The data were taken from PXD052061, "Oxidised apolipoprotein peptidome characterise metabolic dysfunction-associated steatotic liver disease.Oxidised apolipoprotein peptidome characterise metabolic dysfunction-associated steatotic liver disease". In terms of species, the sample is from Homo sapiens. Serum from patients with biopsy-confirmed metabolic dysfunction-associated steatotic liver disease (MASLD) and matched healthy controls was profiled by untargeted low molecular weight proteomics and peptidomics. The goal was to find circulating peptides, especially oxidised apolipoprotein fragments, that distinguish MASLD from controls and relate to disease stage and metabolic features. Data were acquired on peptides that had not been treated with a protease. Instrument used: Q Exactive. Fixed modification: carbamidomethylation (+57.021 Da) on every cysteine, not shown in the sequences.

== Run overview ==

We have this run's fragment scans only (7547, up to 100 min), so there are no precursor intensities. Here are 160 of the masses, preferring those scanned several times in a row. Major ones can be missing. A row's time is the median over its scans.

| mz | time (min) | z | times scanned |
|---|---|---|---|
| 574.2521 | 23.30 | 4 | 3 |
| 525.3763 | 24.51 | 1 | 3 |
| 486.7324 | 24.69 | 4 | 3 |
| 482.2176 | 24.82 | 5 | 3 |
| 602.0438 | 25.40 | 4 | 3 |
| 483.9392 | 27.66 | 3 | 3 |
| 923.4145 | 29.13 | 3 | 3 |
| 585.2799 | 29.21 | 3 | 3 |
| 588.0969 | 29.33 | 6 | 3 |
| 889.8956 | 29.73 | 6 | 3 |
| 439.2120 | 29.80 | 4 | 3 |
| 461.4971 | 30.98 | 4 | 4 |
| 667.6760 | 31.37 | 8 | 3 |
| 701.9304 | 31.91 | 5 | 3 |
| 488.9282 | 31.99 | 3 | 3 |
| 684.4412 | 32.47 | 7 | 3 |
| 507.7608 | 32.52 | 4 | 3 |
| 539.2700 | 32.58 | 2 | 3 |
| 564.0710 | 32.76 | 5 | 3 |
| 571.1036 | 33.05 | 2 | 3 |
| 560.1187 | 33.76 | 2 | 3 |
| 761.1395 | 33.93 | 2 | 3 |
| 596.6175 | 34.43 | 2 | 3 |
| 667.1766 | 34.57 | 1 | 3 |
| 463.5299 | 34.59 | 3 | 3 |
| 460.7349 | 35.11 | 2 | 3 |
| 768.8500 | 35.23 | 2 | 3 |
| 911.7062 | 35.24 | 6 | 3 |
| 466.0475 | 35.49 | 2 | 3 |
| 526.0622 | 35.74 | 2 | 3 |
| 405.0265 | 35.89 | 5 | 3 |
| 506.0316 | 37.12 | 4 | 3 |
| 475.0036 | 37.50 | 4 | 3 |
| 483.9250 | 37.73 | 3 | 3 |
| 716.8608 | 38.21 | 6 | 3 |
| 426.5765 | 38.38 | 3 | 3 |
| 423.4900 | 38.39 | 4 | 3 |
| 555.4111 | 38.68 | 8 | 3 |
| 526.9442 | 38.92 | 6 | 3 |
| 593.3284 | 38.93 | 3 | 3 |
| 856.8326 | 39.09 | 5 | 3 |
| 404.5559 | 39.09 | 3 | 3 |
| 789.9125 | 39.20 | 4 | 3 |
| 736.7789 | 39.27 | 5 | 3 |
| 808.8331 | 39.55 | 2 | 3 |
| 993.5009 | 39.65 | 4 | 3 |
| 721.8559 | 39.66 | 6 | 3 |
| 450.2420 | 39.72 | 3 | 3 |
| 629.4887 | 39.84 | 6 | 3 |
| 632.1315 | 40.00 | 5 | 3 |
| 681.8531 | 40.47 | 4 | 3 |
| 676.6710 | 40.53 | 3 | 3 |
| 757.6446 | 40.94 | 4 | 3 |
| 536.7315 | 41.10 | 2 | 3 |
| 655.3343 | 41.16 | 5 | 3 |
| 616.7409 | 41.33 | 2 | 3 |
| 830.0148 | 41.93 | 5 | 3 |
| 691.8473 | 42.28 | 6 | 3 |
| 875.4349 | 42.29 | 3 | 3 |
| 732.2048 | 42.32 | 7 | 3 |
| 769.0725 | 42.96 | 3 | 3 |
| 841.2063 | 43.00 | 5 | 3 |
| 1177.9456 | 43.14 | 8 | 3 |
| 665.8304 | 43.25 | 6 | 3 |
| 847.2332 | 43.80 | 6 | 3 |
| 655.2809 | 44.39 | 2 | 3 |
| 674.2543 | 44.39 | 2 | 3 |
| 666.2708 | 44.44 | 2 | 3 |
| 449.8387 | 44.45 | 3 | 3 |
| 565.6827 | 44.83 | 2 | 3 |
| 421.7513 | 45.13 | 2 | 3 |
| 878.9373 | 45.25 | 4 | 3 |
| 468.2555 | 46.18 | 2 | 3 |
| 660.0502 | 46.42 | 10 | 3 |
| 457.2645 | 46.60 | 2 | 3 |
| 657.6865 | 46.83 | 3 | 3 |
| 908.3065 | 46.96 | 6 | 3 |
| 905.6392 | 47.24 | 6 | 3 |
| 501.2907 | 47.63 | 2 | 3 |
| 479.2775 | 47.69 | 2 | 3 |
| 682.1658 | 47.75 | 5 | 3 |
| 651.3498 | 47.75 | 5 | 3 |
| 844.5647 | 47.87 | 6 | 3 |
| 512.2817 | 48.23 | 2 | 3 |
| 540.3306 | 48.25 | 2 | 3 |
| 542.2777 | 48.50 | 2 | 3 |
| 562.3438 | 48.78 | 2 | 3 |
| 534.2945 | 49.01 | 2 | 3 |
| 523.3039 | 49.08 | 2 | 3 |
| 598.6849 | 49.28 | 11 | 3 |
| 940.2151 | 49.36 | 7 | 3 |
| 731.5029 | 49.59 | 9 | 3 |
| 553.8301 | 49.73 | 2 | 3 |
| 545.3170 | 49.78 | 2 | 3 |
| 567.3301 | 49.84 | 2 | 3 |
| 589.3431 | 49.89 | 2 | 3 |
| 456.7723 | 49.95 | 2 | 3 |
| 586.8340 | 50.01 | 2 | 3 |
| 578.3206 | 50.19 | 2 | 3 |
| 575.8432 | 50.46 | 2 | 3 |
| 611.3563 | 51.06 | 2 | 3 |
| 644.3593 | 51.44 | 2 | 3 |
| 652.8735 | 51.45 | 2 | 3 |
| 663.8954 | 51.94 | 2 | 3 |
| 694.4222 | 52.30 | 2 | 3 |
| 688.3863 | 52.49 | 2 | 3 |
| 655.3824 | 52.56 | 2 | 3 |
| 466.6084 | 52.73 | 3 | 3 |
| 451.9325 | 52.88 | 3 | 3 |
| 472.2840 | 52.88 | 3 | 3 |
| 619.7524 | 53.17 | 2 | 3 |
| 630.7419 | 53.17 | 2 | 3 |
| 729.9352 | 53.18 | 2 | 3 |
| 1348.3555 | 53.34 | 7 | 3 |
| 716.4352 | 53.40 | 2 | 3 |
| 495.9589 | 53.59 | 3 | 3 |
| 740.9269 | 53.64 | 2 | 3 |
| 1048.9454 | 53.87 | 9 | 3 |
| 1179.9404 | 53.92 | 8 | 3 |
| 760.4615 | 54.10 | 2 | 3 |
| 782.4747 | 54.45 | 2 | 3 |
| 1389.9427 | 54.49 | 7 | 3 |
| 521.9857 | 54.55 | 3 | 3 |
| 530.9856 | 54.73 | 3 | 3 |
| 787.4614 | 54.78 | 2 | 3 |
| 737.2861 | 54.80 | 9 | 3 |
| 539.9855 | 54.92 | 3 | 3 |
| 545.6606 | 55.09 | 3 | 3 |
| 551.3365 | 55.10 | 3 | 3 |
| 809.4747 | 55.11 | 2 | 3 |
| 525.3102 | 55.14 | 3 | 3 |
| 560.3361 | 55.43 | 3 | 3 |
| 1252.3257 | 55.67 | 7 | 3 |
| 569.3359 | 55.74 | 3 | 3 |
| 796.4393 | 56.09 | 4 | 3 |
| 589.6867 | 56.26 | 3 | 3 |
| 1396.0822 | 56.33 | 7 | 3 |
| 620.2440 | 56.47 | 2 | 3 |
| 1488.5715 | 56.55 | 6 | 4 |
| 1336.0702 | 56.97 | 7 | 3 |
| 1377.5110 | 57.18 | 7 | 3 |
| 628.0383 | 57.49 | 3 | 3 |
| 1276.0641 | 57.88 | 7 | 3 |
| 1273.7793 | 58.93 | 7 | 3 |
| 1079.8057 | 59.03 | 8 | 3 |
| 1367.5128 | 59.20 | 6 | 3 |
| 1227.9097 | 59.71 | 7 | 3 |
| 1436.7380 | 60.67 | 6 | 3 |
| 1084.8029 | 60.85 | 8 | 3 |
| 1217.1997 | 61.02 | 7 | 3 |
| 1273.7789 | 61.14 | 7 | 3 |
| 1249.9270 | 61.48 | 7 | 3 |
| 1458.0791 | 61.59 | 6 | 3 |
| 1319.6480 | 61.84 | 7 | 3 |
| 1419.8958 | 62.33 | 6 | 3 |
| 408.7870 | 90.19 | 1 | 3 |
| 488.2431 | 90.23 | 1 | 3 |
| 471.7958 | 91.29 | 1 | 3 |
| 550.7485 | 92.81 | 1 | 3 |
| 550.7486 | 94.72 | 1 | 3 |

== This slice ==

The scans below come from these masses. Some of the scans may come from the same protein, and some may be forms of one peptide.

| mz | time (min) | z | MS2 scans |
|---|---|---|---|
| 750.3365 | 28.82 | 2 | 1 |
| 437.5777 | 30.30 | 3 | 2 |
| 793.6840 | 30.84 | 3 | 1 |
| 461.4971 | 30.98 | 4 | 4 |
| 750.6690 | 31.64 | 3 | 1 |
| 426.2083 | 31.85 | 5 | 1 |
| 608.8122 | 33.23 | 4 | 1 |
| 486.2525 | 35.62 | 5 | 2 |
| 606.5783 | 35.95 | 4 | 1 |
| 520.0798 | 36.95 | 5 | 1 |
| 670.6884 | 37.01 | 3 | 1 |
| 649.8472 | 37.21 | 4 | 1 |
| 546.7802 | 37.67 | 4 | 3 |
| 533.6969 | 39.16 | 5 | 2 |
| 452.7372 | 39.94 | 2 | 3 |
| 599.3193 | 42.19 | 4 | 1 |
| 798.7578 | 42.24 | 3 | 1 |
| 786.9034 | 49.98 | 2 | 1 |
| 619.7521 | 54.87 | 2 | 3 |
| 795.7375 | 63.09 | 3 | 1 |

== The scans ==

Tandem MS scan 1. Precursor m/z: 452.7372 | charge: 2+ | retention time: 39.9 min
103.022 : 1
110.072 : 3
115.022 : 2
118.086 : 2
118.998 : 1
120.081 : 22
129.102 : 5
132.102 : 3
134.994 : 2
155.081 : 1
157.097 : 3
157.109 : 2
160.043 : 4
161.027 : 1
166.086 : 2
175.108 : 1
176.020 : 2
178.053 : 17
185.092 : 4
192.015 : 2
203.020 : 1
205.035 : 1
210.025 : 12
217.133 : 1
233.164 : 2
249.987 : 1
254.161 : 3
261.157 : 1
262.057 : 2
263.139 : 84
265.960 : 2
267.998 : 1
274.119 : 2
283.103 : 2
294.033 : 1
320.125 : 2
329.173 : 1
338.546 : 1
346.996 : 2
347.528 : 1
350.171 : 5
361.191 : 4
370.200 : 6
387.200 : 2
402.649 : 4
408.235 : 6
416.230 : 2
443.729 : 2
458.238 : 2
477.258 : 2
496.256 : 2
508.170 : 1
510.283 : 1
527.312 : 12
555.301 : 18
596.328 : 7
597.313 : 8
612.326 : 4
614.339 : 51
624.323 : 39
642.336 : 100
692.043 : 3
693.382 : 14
Explained peaks: 642.336 is b(6), 263.139 is y(2), 614.339 is a(6), 624.323 is b(6)-H2O, 120.081 is F immonium, 555.301 is b(5), 527.312 is a(5), 408.235 is b(4), 370.200 is b(7)²⁺, 350.171 is y(3), 185.092 is internal SP, 361.191 is b(7)-H2O²⁺, 254.161 is b(2), 157.097 is internal SP-CO, 166.086 is y(1), 443.729 is precursor-H2O²⁺, 155.081 is internal PG
Suggested sequence: RPPGFSPF (0.85)
Source protein: Kininogen-1 (KNG1, P01042)

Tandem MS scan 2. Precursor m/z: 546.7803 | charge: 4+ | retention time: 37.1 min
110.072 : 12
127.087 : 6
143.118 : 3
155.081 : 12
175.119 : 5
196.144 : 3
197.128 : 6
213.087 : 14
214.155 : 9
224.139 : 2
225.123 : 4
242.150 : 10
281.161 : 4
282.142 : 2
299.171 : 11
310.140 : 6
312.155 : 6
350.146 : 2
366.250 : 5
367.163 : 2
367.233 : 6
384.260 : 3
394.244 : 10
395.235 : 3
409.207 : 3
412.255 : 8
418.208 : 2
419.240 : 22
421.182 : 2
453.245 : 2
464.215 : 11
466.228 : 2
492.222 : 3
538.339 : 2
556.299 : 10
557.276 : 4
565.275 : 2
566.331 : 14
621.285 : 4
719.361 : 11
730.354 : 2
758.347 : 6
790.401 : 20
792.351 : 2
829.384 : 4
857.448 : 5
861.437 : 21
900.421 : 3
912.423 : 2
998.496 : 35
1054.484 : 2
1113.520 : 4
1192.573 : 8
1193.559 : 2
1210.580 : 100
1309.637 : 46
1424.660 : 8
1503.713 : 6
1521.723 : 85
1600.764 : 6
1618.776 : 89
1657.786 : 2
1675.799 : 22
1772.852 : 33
Explained peaks: 1210.580 is y(10), 1618.776 is y(14), 1521.723 is y(13), 1309.637 is y(11), 998.496 is y(8), 1772.852 is y(16), 419.240 is y(3), 1675.799 is y(15), 861.437 is y(7), 790.401 is y(6), 566.331 is b(6), 213.087 is internal PD, 155.081 is internal PG, 110.072 is H immonium, 299.171 is b(3), 464.215 is internal PGPPD, 719.361 is y(5), 394.244 is b(4)-H2O, 242.150 is b(2), 556.299 is y(4), 214.155 is a(2), 1424.660 is y(12), 1192.573 is y(10)-H2O, 412.255 is b(4), 312.155 is internal PDV, 310.140 is internal PPD, 127.087 is internal PG-CO, 197.128 is internal VP, 1503.713 is y(13)-H2O, 1600.764 is y(14)-H2O, 175.119 is y(1), 857.448 is b(9)-H2O, 281.161 is b(3)-H2O, 621.285 is internal PPDVPD, 1113.520 is y(9), 225.123 is b(2)-NH3, 384.260 is a(4), 492.222 is internal PDHAA, 409.207 is internal PPDV, 538.339 is a(6), 224.139 is b(2)-H2O, 350.146 is internal PDH, 1657.786 is y(15)-H2O, 367.163 is internal GPPD, 1193.559 is y(10)-NH3, 421.182 is internal PDHA, 282.142 is b(3)-NH3
Suggested sequence: QLGLPGPPDVPDHAAYHPFR (0.99)
Source protein: Inter-alpha-trypsin inhibitor heavy chain H4 (ITIH4, Q14624)

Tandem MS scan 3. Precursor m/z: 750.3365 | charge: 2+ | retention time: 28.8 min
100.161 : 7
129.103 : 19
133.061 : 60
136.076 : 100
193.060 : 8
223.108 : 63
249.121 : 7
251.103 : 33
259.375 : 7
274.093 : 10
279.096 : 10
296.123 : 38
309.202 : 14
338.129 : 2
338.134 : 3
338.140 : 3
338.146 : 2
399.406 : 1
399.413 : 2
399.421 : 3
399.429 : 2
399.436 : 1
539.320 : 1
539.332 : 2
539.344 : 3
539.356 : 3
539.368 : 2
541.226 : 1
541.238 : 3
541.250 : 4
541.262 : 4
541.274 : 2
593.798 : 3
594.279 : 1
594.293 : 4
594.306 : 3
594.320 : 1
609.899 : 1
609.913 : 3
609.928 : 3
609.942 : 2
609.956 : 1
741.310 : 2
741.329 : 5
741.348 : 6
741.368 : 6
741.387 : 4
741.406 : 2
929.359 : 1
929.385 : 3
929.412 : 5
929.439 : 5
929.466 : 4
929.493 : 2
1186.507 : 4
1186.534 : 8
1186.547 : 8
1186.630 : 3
Explained peaks: 136.076 is Y immonium, 223.108 is a(2), 133.061 is y(1), 296.123 is y(2), 251.103 is b(2), 279.096 is y(2)-NH3, 1186.534 is b(11)-H2O, 249.121 is internal FT, 741.348 is b(6), 929.439 is b(8), 741.329 is precursor-H2O²⁺, 594.293 is b(5), 338.134 is b(3), 741.310 is y(7)-H2O
Suggested sequence: SYSKQFTSSTSYN (0.99)
Source protein: Fibrinogen alpha chain (FGA, P02671)

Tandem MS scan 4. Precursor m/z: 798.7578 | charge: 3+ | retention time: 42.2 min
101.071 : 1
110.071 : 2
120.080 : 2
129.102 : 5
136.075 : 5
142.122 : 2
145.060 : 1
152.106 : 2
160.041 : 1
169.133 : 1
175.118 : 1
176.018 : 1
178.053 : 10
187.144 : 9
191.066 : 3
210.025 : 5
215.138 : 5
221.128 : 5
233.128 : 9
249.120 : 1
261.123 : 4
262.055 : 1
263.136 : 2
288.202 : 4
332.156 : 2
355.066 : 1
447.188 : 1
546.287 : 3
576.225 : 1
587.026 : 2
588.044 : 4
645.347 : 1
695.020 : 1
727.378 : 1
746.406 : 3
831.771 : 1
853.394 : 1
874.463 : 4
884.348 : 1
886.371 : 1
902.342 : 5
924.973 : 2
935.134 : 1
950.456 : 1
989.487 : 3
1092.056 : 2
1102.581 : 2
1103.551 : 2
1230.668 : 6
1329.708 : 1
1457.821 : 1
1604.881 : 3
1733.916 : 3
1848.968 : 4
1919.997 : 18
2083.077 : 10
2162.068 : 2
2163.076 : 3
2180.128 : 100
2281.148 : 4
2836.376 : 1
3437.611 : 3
Explained peaks: 2180.128 is y(18), 1919.997 is y(16), 2083.077 is y(17), 187.144 is a(2), 233.128 is internal PY-CO, 1230.668 is y(10), 215.138 is b(2), 136.075 is Y immonium, 261.123 is internal PY, 2281.148 is y(19), 874.463 is y(7), 1848.968 is b(16), 288.202 is y(2), 1733.916 is y(14), 989.487 is y(8), 1604.881 is y(13), 746.406 is y(6), 2163.076 is y(18)-NH3, 546.287 is b(5), 1102.581 is y(9), 332.156 is internal PYA, 120.080 is F immonium, 924.973 is b(16)²⁺, 727.378 is y(18)³⁺, 175.118 is y(1), 101.071 is Q immonium, 1457.821 is y(12), 576.225 is internal PYADE, 645.347 is y(5), 447.188 is internal PYAD
Suggested sequence: LTPYADEFKVKIDQTVEELR (0.99)
Source protein: Apolipoprotein A-IV (APOA4, P06727)

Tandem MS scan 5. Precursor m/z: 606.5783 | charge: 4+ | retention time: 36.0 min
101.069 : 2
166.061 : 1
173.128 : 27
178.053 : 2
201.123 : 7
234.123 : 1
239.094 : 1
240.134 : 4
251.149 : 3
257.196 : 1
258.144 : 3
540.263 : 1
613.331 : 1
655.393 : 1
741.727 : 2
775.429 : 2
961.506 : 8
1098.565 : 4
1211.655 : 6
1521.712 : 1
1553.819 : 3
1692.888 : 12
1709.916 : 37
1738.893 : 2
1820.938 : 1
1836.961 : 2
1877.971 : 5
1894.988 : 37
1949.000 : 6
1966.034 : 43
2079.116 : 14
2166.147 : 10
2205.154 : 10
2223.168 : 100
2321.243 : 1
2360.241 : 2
Explained peaks: 2223.168 is y(20), 1966.034 is y(17), 1894.988 is y(16), 1709.916 is y(14), 173.128 is a(2), 2079.116 is y(18), 1692.888 is y(14)-NH3, 2166.147 is y(19), 2205.154 is y(20)-H2O, 201.123 is b(2), 1949.000 is y(17)-NH3, 1877.971 is y(16)-NH3, 240.134 is b(3)-H2O, 258.144 is b(3), 101.069 is Q immonium, 741.727 is y(20)³⁺, 1820.938 is y(15)-NH3, 613.331 is y(15)³⁺
Suggested sequence: TVGSLAGQPLQERAQAWGERLR (0.90)
Source protein: Apolipoprotein E (APOE, P02649)

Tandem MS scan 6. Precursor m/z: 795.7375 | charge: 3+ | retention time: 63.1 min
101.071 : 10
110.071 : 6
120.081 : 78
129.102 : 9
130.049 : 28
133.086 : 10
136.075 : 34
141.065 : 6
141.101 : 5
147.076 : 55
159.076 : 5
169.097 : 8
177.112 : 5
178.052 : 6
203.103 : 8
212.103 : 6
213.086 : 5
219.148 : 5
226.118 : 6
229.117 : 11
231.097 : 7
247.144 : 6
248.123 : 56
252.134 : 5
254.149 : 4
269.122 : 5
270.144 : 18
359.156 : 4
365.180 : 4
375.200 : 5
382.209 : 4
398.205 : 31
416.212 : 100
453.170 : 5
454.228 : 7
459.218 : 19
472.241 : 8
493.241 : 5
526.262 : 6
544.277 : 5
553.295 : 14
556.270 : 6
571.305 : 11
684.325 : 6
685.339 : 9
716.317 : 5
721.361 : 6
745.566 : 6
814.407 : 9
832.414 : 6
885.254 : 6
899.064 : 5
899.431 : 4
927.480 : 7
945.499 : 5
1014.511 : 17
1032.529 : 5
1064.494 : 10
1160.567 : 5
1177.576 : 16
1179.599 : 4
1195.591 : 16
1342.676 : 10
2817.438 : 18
Explained peaks: 416.212 is y(4), 120.081 is F immonium, 248.123 is y(2), 147.076 is y(1), 136.075 is Y immonium, 398.205 is y(4)-H2O, 130.049 is y(1)-NH3, 270.144 is internal PAT, 1014.511 is b(10)-H2O, 1177.576 is b(11)-H2O, 1195.591 is b(11), 553.295 is b(6)-H2O, 229.117 is internal VE, 571.305 is b(6), 1342.676 is b(12), 101.071 is a(2), 814.407 is b(8)-H2O, 685.339 is b(7), 169.097 is internal PA, 472.241 is b(5), 927.480 is b(9)-H2O, 454.228 is b(5)-H2O, 231.097 is y(2)-NH3, 247.144 is internal FV, 684.325 is y(7)-H2O, 212.103 is b(3)-H2O, 832.414 is b(8), 226.118 is internal QP, 526.262 is y(5)-H2O, 141.065 is internal GT-H2O, 219.148 is internal FV-CO, 544.277 is y(5), 159.076 is internal GT, 375.200 is internal NFL, 1032.529 is b(10), 945.499 is b(9), 252.134 is internal PAT-H2O, 141.101 is internal PA-CO, 359.156 is b(4)
Suggested sequence: AGTELVNFLSYFVELGTQPATQ (0.99)
Source protein: Apolipoprotein A-II (APOA2, P02652)

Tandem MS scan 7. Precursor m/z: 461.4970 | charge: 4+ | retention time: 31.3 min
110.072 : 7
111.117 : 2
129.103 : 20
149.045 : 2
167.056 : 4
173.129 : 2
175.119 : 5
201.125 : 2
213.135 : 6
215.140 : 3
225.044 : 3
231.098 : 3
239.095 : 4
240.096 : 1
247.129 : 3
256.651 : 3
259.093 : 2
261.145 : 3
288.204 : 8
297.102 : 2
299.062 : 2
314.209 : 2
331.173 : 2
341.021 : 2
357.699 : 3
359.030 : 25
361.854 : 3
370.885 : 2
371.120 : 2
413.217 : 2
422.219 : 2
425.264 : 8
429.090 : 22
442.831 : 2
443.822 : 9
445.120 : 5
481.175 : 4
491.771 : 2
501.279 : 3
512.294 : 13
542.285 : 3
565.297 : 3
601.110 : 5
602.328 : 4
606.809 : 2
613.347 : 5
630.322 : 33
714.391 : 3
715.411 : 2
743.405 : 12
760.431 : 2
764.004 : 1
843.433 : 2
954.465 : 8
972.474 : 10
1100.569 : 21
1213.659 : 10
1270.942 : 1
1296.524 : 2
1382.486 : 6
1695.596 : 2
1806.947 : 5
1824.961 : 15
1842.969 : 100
Explained peaks: 1842.969 is precursor, 630.322 is y(5), 1100.569 is b(12), 743.405 is y(6), 1213.659 is b(13), 175.119 is y(1), 714.391 is b(7), 565.297 is y(11)²⁺, 201.125 is b(2), 173.129 is a(2), 314.209 is b(3)
Suggested sequence: LSLELASGSGQGLSPDRR (0.85)
Source protein: Radial spoke head protein 9 homolog (RSPH9, Q9H1X1)

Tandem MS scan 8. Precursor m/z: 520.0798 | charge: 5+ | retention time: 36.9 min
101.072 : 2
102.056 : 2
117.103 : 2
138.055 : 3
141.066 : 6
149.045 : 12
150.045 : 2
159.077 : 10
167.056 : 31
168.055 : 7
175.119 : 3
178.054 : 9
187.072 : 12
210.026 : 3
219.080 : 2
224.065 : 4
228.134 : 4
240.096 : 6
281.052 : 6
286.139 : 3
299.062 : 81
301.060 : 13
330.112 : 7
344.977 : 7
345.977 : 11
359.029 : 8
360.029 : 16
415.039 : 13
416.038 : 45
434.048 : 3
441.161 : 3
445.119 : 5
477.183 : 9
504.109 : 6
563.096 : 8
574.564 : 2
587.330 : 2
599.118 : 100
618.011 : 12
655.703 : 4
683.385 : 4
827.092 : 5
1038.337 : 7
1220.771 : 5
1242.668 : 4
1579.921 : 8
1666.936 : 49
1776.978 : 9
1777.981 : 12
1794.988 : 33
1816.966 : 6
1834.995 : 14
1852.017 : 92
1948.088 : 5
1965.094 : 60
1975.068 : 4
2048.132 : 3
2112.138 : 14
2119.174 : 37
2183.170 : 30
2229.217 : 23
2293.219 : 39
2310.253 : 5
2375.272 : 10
Explained peaks: 1852.017 is y(16), 1965.094 is y(17), 1666.936 is y(14), 2293.219 is y(20)-H2O, 2119.174 is y(19)-CH4SO, 1794.988 is y(15), 2183.170 is y(19), 1834.995 is y(16)-NH3, 2112.138 is y(18), 187.072 is b(2), 1777.981 is y(15)-NH3, 618.011 is y(16)³⁺, 159.077 is a(2), 1776.978 is y(15)-H2O, 1948.088 is y(17)-NH3, 1220.771 is y(10), 655.703 is y(17)³⁺, 228.134 is internal VQ, 2048.132 is y(18)-CH4SO, 175.119 is y(1), 286.139 is b(3), 219.080 is internal AM[Oxidation], 102.056 is E immonium, 101.072 is Q immonium
Suggested sequence: GEVQAM[Oxidation]LGQSTEELRVRLASHLR (0.99)
Source protein: Apolipoprotein E (APOE, P02649)

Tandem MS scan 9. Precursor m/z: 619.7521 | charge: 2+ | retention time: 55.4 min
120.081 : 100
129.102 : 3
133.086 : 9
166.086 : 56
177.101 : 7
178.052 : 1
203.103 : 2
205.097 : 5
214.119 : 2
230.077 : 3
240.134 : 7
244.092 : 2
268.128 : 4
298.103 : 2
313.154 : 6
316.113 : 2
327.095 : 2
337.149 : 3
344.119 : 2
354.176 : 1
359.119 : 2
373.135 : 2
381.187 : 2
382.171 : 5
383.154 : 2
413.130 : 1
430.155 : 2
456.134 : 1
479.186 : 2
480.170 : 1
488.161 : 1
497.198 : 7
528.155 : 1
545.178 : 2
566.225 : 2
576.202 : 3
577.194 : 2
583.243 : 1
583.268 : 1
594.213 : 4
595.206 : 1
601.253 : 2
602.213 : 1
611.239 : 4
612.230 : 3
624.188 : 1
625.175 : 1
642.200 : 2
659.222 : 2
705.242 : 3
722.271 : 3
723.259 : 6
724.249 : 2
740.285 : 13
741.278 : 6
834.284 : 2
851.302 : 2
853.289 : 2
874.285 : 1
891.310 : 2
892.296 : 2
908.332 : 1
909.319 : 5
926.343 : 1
Explained peaks: 120.081 is F immonium, 166.086 is y(1), 740.285 is b(7), 177.101 is internal GF-CO, 497.198 is b(5), 240.134 is a(3), 313.154 is y(2), 723.259 is b(7)-NH3, 382.171 is b(4), 205.097 is internal GF, 909.319 is b(9)-NH3, 268.128 is b(3), 594.213 is b(6)-NH3, 611.239 is b(6), 722.271 is b(7)-H2O, 230.077 is internal ND, 316.113 is internal EEG, 244.092 is internal NE, 214.119 is internal VN, 479.186 is b(5)-H2O, 344.119 is internal NDN, 430.155 is internal NEEG, 298.103 is internal EEG-H2O, 359.119 is internal DNE, 373.135 is internal NEE, 354.176 is a(4), 480.170 is b(5)-NH3, 583.243 is a(6), 926.343 is b(9), 908.332 is b(9)-H2O, 488.161 is internal DNEE
Suggested sequence: [Gln->pyro-Glu]-QGVNDNEEGFF (0.98)
Source protein: Fibrinogen beta chain (FGB, P02675)

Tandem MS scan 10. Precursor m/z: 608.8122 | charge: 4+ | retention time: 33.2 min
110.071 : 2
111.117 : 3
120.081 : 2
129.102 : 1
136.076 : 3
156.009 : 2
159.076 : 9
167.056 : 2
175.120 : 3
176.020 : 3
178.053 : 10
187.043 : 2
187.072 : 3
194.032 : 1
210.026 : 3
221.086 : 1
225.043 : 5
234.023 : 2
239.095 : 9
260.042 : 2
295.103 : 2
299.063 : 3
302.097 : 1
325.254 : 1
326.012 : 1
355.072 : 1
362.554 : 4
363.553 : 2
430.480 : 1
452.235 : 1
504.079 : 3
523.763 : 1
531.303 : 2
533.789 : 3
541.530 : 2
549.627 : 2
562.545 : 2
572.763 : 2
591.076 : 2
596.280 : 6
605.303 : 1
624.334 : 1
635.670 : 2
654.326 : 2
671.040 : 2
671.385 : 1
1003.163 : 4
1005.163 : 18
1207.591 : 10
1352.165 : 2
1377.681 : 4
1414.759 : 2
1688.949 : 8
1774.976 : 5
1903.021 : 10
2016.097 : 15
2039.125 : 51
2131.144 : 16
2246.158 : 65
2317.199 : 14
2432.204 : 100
Explained peaks: 2246.158 is y(20), 2131.144 is y(19), 2016.097 is y(18), 2317.199 is y(21), 1903.021 is y(17), 1207.591 is y(11), 159.076 is a(2), 1774.976 is y(16), 1377.681 is y(13), 187.072 is b(2), 175.120 is y(1), 136.076 is Y immonium, 549.627 is y(15)³⁺, 302.097 is b(3)
Suggested sequence: DADDLQKRLAVYQAGAREGAER (0.90)
Source protein: Apolipoprotein E (APOE, P02649)

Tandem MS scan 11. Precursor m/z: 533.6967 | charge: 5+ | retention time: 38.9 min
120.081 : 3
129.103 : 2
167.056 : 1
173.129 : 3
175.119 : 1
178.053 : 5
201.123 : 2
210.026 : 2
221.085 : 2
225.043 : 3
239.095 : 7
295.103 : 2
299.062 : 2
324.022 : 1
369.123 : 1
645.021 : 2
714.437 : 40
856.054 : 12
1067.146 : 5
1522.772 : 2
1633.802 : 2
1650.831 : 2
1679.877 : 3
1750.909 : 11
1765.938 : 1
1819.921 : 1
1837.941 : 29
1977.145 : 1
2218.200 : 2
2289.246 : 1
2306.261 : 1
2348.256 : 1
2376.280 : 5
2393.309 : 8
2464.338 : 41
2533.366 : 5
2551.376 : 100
Explained peaks: 2551.376 is y(23), 2464.338 is y(22), 714.437 is y(6), 2393.309 is y(21), 2376.280 is y(21)-NH3, 2533.366 is y(23)-H2O, 173.129 is a(2), 2218.200 is y(19)-NH3, 201.123 is b(2), 1977.145 is y(17), 2306.261 is y(20), 175.119 is y(1), 2289.246 is y(20)-NH3
Suggested sequence: ISASAEELRQRLAPLAEDVRGNLR (0.90)
Source protein: Apolipoprotein A-IV (APOA4, P06727)

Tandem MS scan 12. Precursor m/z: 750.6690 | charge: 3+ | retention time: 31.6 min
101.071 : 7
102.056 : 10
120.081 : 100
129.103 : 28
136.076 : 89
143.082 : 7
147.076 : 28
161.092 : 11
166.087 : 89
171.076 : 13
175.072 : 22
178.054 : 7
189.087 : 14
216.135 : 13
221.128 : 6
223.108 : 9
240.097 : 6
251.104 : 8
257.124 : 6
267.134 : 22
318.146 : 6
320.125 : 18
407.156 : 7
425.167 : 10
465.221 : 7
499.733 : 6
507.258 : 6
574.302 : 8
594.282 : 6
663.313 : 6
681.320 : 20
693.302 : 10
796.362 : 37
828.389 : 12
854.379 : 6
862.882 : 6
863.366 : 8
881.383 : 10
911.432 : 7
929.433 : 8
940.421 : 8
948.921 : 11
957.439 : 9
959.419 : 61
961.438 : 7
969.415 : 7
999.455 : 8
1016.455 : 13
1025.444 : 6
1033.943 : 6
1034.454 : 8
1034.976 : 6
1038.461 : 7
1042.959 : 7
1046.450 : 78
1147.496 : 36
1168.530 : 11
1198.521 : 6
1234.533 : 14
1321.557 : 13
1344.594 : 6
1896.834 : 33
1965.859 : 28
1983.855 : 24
Explained peaks: 120.081 is F immonium, 136.076 is Y immonium, 166.087 is y(1), 1046.450 is y(9), 959.419 is y(8), 796.362 is y(7), 1147.496 is y(10), 1896.834 is b(17), 147.076 is a(2), 1965.859 is b(18)-H2O, 1983.855 is b(18), 267.134 is y(2), 175.072 is b(2), 681.320 is b(6), 320.125 is b(3)-H2O, 1234.533 is y(11), 189.087 is internal TS, 171.076 is internal TS-H2O, 216.135 is internal SK, 1016.455 is b(9), 1321.557 is y(12), 828.389 is b(7), 948.921 is b(17)²⁺, 161.092 is internal TS-CO, 425.167 is b(4), 223.108 is internal SY-CO, 999.455 is b(9)-NH3, 1034.454 is b(19)-NH3²⁺, 929.433 is b(8), 940.421 is b(17)-NH3²⁺, 251.104 is internal SY, 1038.461 is y(18)²⁺, 465.221 is b(8)²⁺, 911.432 is b(8)-H2O, 407.156 is b(4)-H2O, 101.071 is Q immonium, 1042.959 is b(19)²⁺, 507.258 is internal YSKQ, 854.379 is b(15)-NH3²⁺, 663.313 is b(6)-H2O, 1033.943 is b(19)-H2O²⁺, 499.733 is b(9)-H2O²⁺
Suggested sequence: SSYSKQFTSSTSYNRGDSTF (0.99)
Source protein: Fibrinogen alpha chain (FGA, P02671)

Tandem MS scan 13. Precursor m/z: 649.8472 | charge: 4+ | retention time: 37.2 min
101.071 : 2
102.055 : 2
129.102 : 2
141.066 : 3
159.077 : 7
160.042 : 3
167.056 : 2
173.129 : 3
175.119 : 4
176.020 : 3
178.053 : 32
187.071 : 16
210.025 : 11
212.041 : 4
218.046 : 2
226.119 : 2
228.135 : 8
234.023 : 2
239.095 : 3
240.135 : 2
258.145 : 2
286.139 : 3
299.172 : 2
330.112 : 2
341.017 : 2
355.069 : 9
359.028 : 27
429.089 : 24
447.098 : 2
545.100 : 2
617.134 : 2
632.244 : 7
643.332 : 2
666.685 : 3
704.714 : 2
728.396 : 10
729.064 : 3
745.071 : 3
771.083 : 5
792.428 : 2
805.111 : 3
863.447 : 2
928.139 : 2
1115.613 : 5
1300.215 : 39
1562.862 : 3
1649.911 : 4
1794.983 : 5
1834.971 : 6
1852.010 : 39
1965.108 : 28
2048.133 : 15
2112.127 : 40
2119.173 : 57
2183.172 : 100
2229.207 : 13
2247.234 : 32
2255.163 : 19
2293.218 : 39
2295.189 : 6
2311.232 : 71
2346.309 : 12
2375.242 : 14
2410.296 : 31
The same neutral mass as scan 8, in a different charge state and at about the same time. Recurring here: scan 8's b(2), b(3), y(1), y(15), y(16), y(17), y(18) and y(19).
Explained peaks: 2183.172 is y(19), 2311.232 is y(20), 2119.173 is y(19)-CH4SO, 2112.127 is y(18), 2293.218 is y(20)-H2O, 1852.010 is y(16), 2247.234 is y(20)-CH4SO, 2410.296 is y(21), 1965.108 is y(17), 187.071 is b(2), 2048.133 is y(18)-CH4SO, 2346.309 is y(21)-CH4SO, 728.396 is y(19)³⁺, 228.135 is internal VQ, 159.077 is a(2), 771.083 is y(20)³⁺, 1794.983 is y(15), 1649.911 is y(14)-NH3, 175.119 is y(1), 286.139 is b(3), 258.145 is a(3), 101.071 is Q immonium, 102.055 is E immonium, 704.714 is y(18)³⁺, 299.172 is internal VQA
Suggested sequence: GEVQAM[Oxidation]LGQSTEELRVRLASHLR (0.90)
Source protein: Apolipoprotein E (APOE, P02649)

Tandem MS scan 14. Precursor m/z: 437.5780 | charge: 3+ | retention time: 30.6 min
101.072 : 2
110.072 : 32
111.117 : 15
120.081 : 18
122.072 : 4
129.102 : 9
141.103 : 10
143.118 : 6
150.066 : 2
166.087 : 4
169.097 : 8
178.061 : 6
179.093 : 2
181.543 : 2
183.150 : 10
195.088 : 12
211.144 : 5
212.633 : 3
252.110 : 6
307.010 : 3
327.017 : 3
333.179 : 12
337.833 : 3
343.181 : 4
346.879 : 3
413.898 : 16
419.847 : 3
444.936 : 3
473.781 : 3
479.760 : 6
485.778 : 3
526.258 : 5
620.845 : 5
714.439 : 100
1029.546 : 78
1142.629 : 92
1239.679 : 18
Explained peaks: 714.439 is y(6), 1142.629 is y(10), 1029.546 is y(9), 1239.679 is y(11), 413.898 is y(11)³⁺, 141.103 is a(2), 183.150 is internal PL-CO, 169.097 is b(2), 479.760 is y(8)²⁺, 211.144 is internal PL
Suggested sequence: APLAEDVRGNLR (0.90)
Source protein: Apolipoprotein A-IV (APOA4, P06727)

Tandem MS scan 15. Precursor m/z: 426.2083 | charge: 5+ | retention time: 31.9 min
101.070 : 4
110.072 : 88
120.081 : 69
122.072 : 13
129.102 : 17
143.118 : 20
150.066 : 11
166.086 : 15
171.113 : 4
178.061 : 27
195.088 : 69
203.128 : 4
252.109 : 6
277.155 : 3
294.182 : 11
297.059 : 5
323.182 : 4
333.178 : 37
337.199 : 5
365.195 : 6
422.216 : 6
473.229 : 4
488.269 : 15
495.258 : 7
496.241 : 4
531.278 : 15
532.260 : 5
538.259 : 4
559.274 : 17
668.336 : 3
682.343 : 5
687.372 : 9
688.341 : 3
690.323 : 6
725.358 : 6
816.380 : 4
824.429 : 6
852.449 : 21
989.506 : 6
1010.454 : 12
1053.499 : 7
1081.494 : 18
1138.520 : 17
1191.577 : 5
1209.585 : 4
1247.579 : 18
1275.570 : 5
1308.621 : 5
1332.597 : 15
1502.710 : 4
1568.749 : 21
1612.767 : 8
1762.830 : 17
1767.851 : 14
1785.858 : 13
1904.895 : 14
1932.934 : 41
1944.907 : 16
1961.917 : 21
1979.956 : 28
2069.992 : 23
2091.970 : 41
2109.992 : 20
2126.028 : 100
Explained peaks: 110.072 is H immonium, 195.088 is b(2), 120.081 is F immonium, 1932.934 is y(18), 2069.992 is y(19), 852.449 is y(8), 1568.749 is y(14), 143.118 is internal GL-CO, 1247.579 is a(12), 1762.830 is y(16), 559.274 is b(6), 1138.520 is b(11), 1944.907 is b(19)-NH3, 531.278 is a(6), 166.086 is y(1), 1332.597 is b(13), 1010.454 is b(10), 294.182 is y(2), 495.258 is y(9)²⁺, 365.195 is b(4), 422.216 is b(5), 989.506 is y(9), 252.109 is b(3), 1275.570 is b(12), 337.199 is a(4), 682.343 is y(6), 1502.710 is b(15), 101.070 is Q immonium, 323.182 is internal GHK, 171.113 is internal GL, 277.155 is y(2)-NH3
Suggested sequence: GHGLGHGHEQQHGLGHGHKF (0.99)
Source protein: Kininogen-1 (KNG1, P01042)

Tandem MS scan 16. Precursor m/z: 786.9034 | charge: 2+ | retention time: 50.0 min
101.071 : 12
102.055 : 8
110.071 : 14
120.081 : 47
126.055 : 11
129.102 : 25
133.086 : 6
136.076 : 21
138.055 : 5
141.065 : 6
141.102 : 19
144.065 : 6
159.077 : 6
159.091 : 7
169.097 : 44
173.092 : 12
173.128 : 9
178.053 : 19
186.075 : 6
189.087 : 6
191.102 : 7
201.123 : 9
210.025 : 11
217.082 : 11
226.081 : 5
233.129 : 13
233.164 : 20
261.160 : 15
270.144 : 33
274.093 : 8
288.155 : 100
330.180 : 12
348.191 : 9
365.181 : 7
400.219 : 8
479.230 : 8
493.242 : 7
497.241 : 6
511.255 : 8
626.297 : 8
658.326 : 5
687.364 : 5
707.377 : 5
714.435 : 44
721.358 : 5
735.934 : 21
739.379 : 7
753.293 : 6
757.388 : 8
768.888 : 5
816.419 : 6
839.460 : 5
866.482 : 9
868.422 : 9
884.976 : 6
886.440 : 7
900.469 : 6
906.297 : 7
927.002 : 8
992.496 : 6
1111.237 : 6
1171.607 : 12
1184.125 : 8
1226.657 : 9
Explained peaks: 288.155 is y(3), 120.081 is F immonium, 169.097 is internal PA, 270.144 is y(3)-H2O, 136.076 is Y immonium, 233.164 is a(2), 141.102 is internal PA-CO, 261.160 is b(2), 330.180 is b(3)-H2O, 173.092 is y(2)-H2O, 101.071 is Q immonium, 201.123 is internal LS, 868.422 is b(7)-H2O, 348.191 is b(3), 173.128 is internal LS-CO, 102.055 is y(1)-H2O, 511.255 is b(4), 400.219 is internal LGTQ, 757.388 is b(6), 493.242 is b(4)-H2O, 739.379 is b(6)-H2O, 886.440 is b(7), 191.102 is y(2), 141.065 is internal GT-H2O, 497.241 is internal SYFV, 159.077 is internal GT, 816.419 is y(8), 687.364 is y(7), 658.326 is b(5)
Suggested sequence: FLSYFVELGTQPAT (0.99)
Source protein: Apolipoprotein A-II (APOA2, P02652)

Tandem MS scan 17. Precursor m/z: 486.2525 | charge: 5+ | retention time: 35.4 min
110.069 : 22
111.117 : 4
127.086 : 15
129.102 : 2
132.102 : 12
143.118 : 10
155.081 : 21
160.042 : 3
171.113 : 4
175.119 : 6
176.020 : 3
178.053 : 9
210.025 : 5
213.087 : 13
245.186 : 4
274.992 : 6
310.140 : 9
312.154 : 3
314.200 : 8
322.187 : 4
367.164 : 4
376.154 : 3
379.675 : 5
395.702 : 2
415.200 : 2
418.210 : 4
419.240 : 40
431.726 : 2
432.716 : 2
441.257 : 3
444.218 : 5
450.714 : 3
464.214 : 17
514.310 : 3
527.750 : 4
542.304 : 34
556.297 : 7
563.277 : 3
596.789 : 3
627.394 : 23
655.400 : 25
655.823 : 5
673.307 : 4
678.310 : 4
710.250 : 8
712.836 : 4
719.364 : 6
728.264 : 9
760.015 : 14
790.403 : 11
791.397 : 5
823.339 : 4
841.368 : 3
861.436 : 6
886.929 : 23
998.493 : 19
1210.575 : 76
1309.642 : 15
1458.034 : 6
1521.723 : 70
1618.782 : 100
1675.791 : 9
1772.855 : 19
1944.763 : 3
Relative to scan 2, this peptide measures about 243.13 Da heavier. The peaks in common include that scan's y(7), y(8), y(10), y(11), y(13), y(14), y(15) and y(16). Shifted by that mass: scan 2's b(3) to 542.304 (b(5) here).
Explained peaks: 1618.782 is y(14), 1210.575 is y(10), 1521.723 is y(13), 419.240 is y(3), 542.304 is b(5), 886.929 is y(16)²⁺, 110.069 is H immonium, 155.081 is internal PG, 1772.855 is y(16), 998.493 is y(8), 464.214 is internal PGPPD, 127.086 is internal PG-CO, 1309.642 is y(11), 213.087 is internal PD, 790.403 is y(6), 143.118 is internal LG-CO, 1675.791 is y(15), 310.140 is internal PPD, 556.297 is y(4), 861.436 is y(7), 175.119 is y(1), 719.364 is y(5), 367.164 is internal GPPD, 712.836 is y(12)²⁺, 171.113 is internal LG, 322.187 is y(2), 596.789 is y(10)-H2O²⁺, 312.154 is internal PDV, 514.310 is a(5), 395.702 is y(6)²⁺
Suggested sequence: SRQLGLPGPPDVPDHAAYHPFR (0.99)
Source protein: Inter-alpha-trypsin inhibitor heavy chain H4 (ITIH4, Q14624)

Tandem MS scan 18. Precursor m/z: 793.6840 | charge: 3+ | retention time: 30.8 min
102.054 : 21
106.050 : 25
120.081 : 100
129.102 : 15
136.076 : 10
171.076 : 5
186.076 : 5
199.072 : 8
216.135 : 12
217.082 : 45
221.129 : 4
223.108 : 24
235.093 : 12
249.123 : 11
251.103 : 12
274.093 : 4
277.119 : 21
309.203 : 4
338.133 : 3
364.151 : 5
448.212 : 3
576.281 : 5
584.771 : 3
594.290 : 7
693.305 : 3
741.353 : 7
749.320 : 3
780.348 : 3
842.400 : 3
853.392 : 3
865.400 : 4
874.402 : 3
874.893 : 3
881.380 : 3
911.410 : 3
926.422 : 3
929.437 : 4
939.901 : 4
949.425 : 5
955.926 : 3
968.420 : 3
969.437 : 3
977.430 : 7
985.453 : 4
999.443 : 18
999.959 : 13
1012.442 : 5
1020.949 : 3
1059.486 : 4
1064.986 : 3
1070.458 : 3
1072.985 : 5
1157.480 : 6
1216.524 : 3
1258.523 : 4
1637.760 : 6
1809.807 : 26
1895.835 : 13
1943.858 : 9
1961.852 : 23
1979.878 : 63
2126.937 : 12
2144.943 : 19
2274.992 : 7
Relative to scan 3, this peptide measures about 879.37 Da heavier. Shared peaks include that scan's b(2), b(3), b(5), b(6) and b(8). Shifted by that mass: scan 3's y(1) to 1012.442 (y(9) here).
Explained peaks: 120.081 is F immonium, 1979.878 is b(18)-H2O, 217.082 is y(2)-H2O, 1809.807 is b(16), 106.050 is y(1), 223.108 is a(2), 102.054 is E immonium, 277.119 is internal FE, 2144.943 is b(19), 999.443 is b(18)²⁺, 1895.835 is y(17)-H2O, 216.135 is internal SK, 235.093 is y(2), 2126.937 is b(19)-H2O, 251.103 is b(2), 249.123 is internal FT, 136.076 is Y immonium, 2274.992 is y(20)-NH3, 741.353 is b(6), 594.290 is b(5), 1637.760 is b(14), 1157.480 is y(10)-H2O, 364.151 is y(3)-H2O, 1012.442 is y(9), 1072.985 is b(19)²⁺, 576.281 is b(5)-H2O, 221.129 is internal FT-CO, 929.437 is b(8), 842.400 is b(7), 1064.986 is y(19)²⁺, 338.133 is b(3), 448.212 is b(4)-H2O, 881.380 is y(8)-NH3
Suggested sequence: SYSKQFTSSTSYNRGDSTFES (0.99)
Source protein: Fibrinogen alpha chain (FGA, P02671)

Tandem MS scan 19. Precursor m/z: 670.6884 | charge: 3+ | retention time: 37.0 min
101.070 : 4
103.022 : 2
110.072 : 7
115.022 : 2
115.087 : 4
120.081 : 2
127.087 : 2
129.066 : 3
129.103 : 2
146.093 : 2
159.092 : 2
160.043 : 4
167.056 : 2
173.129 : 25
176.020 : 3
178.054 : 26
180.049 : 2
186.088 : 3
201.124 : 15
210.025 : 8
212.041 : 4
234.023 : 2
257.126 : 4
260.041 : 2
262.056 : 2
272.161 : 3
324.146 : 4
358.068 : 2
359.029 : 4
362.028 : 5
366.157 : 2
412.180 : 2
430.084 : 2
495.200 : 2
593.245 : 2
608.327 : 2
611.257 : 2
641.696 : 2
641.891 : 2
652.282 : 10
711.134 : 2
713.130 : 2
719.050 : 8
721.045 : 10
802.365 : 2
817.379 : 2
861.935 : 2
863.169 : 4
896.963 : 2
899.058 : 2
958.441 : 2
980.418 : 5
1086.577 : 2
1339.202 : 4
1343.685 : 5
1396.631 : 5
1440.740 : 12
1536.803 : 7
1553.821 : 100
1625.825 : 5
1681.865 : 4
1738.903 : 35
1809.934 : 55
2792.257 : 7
Explained peaks: 1553.821 is y(13), 1809.934 is y(16), 1738.903 is y(15), 173.129 is a(2), 201.124 is b(2), 1536.803 is b(14), 1343.685 is y(11), 257.126 is internal AGQ, 1681.865 is y(14), 101.070 is Q immonium, 272.161 is b(3), 186.088 is internal GQ, 129.066 is internal AG, 1086.577 is y(9), 896.963 is y(16)-NH3²⁺, 861.935 is b(16)²⁺, 159.092 is W immonium
Suggested sequence: SLAGQPLQERAQAWGERL (0.99)
Source protein: Apolipoprotein E (APOE, P02649)

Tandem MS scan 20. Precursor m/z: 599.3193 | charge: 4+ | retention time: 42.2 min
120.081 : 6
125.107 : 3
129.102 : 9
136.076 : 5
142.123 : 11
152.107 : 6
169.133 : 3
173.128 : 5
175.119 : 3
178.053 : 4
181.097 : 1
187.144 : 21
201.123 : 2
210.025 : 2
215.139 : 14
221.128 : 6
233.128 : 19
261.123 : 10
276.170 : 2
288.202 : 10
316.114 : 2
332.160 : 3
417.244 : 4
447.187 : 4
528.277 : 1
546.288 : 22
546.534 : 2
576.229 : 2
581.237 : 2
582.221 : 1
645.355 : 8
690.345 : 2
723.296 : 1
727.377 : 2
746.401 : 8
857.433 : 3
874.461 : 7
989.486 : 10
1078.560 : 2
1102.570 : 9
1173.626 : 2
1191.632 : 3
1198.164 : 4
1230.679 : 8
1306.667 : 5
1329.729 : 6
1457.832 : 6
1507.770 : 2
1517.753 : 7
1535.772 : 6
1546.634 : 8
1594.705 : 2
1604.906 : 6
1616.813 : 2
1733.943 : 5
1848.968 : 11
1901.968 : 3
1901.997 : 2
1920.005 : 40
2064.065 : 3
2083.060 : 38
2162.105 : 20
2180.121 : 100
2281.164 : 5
The same neutral mass as scan 4, in a different charge state and at about the same time. Shared peaks include that scan's y(12), y(13), y(14), y(16), y(17), y(18), y(18)³⁺ and y(19).
Explained peaks: 2180.121 is y(18), 1920.005 is y(16), 2083.060 is y(17), 546.288 is b(5), 187.144 is a(2), 2162.105 is y(18)-H2O, 233.128 is internal PY-CO, 215.139 is b(2), 1848.968 is b(16), 989.486 is y(8), 288.202 is y(2), 261.123 is internal PY, 1102.570 is y(9), 645.355 is y(5), 746.401 is y(6), 874.461 is y(7), 1329.729 is y(11), 1457.832 is y(12), 1604.906 is y(13), 120.081 is F immonium, 2281.164 is y(19), 173.128 is internal TV-CO, 1733.943 is y(14), 136.076 is Y immonium, 417.244 is y(3), 447.187 is internal PYAD, 332.160 is internal PYA, 175.119 is y(1), 857.433 is y(7)-NH3, 576.229 is internal PYADE, 1901.997 is y(16)-H2O, 201.123 is internal TV, 727.377 is y(18)³⁺, 316.114 is internal ADE, 276.170 is internal FK, 723.296 is internal PYADEF, 528.277 is b(5)-H2O
Suggested sequence: LTPYADEFKVKIDQTVEELR (0.99)
Source protein: Apolipoprotein A-IV (APOA4, P06727)

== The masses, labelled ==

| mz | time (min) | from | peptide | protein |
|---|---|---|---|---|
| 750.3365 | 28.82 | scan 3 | SYSKQFTSSTSYN | FGA |
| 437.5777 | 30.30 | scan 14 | APLAEDVRGNLR | APOA4 |
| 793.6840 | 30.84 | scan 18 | SYSKQFTSSTSYNRGDSTFES | FGA |
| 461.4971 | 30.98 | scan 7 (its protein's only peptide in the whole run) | LSLELASGSGQGLSPDRR | RSPH9 (rests on one peptide) |
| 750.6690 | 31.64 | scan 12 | SSYSKQFTSSTSYNRGDSTF | FGA |
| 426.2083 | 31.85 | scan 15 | GHGLGHGHEQQHGLGHGHKF | KNG1 |
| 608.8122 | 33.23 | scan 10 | DADDLQKRLAVYQAGAREGAER | APOE |
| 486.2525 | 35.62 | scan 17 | SRQLGLPGPPDVPDHAAYHPFR | ITIH4 |
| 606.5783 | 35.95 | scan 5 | TVGSLAGQPLQERAQAWGERLR | APOE |
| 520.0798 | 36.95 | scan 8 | GEVQAM[Oxidation]LGQSTEELRVRLASHLR | APOE |
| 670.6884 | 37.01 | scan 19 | SLAGQPLQERAQAWGERL | APOE |
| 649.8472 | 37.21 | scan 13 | GEVQAM[Oxidation]LGQSTEELRVRLASHLR | APOE |
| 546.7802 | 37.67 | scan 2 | QLGLPGPPDVPDHAAYHPFR | ITIH4 |
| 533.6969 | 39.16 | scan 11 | ISASAEELRQRLAPLAEDVRGNLR | APOA4 |
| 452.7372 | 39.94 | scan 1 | RPPGFSPF | KNG1 |
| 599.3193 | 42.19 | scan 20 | LTPYADEFKVKIDQTVEELR | APOA4 |
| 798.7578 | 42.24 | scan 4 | LTPYADEFKVKIDQTVEELR | APOA4 |
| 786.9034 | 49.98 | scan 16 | FLSYFVELGTQPAT | APOA2 |
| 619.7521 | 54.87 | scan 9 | [Gln->pyro-Glu]-QGVNDNEEGFF | FGB |
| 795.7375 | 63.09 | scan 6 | AGTELVNFLSYFVELGTQPATQ | APOA2 |

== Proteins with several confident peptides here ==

- Scans 1 and 15: 2 peptides of Kininogen-1 (KNG1, P01042). These scans cover residues 381-388 and 458-477 of its 644 residues.
- Scans 2 and 17: 2 peptides of Inter-alpha-trypsin inhibitor heavy chain H4 (ITIH4, Q14624). These scans cover residues 667-688 of its 930 residues.
- Scans 3, 12 and 18: 3 peptides of Fibrinogen alpha chain (FGA, P02671). These scans cover residues 577-598 of its 866 residues.
- Scans 4, 11, 14 and 20: 3 peptides of Apolipoprotein A-IV (APOA4, P06727). These scans cover residues 201-220 and 256-279 of its 396 residues.
- Scans 5, 8, 10, 13 and 19: 4 peptides of Apolipoprotein E (APOE, P02649). These scans cover residues 138-160, 169-190 and 212-233 of its 317 residues.
- Scans 6 and 16: 2 peptides of Apolipoprotein A-II (APOA2, P02652). These scans cover residues 79-100 of its 100 residues.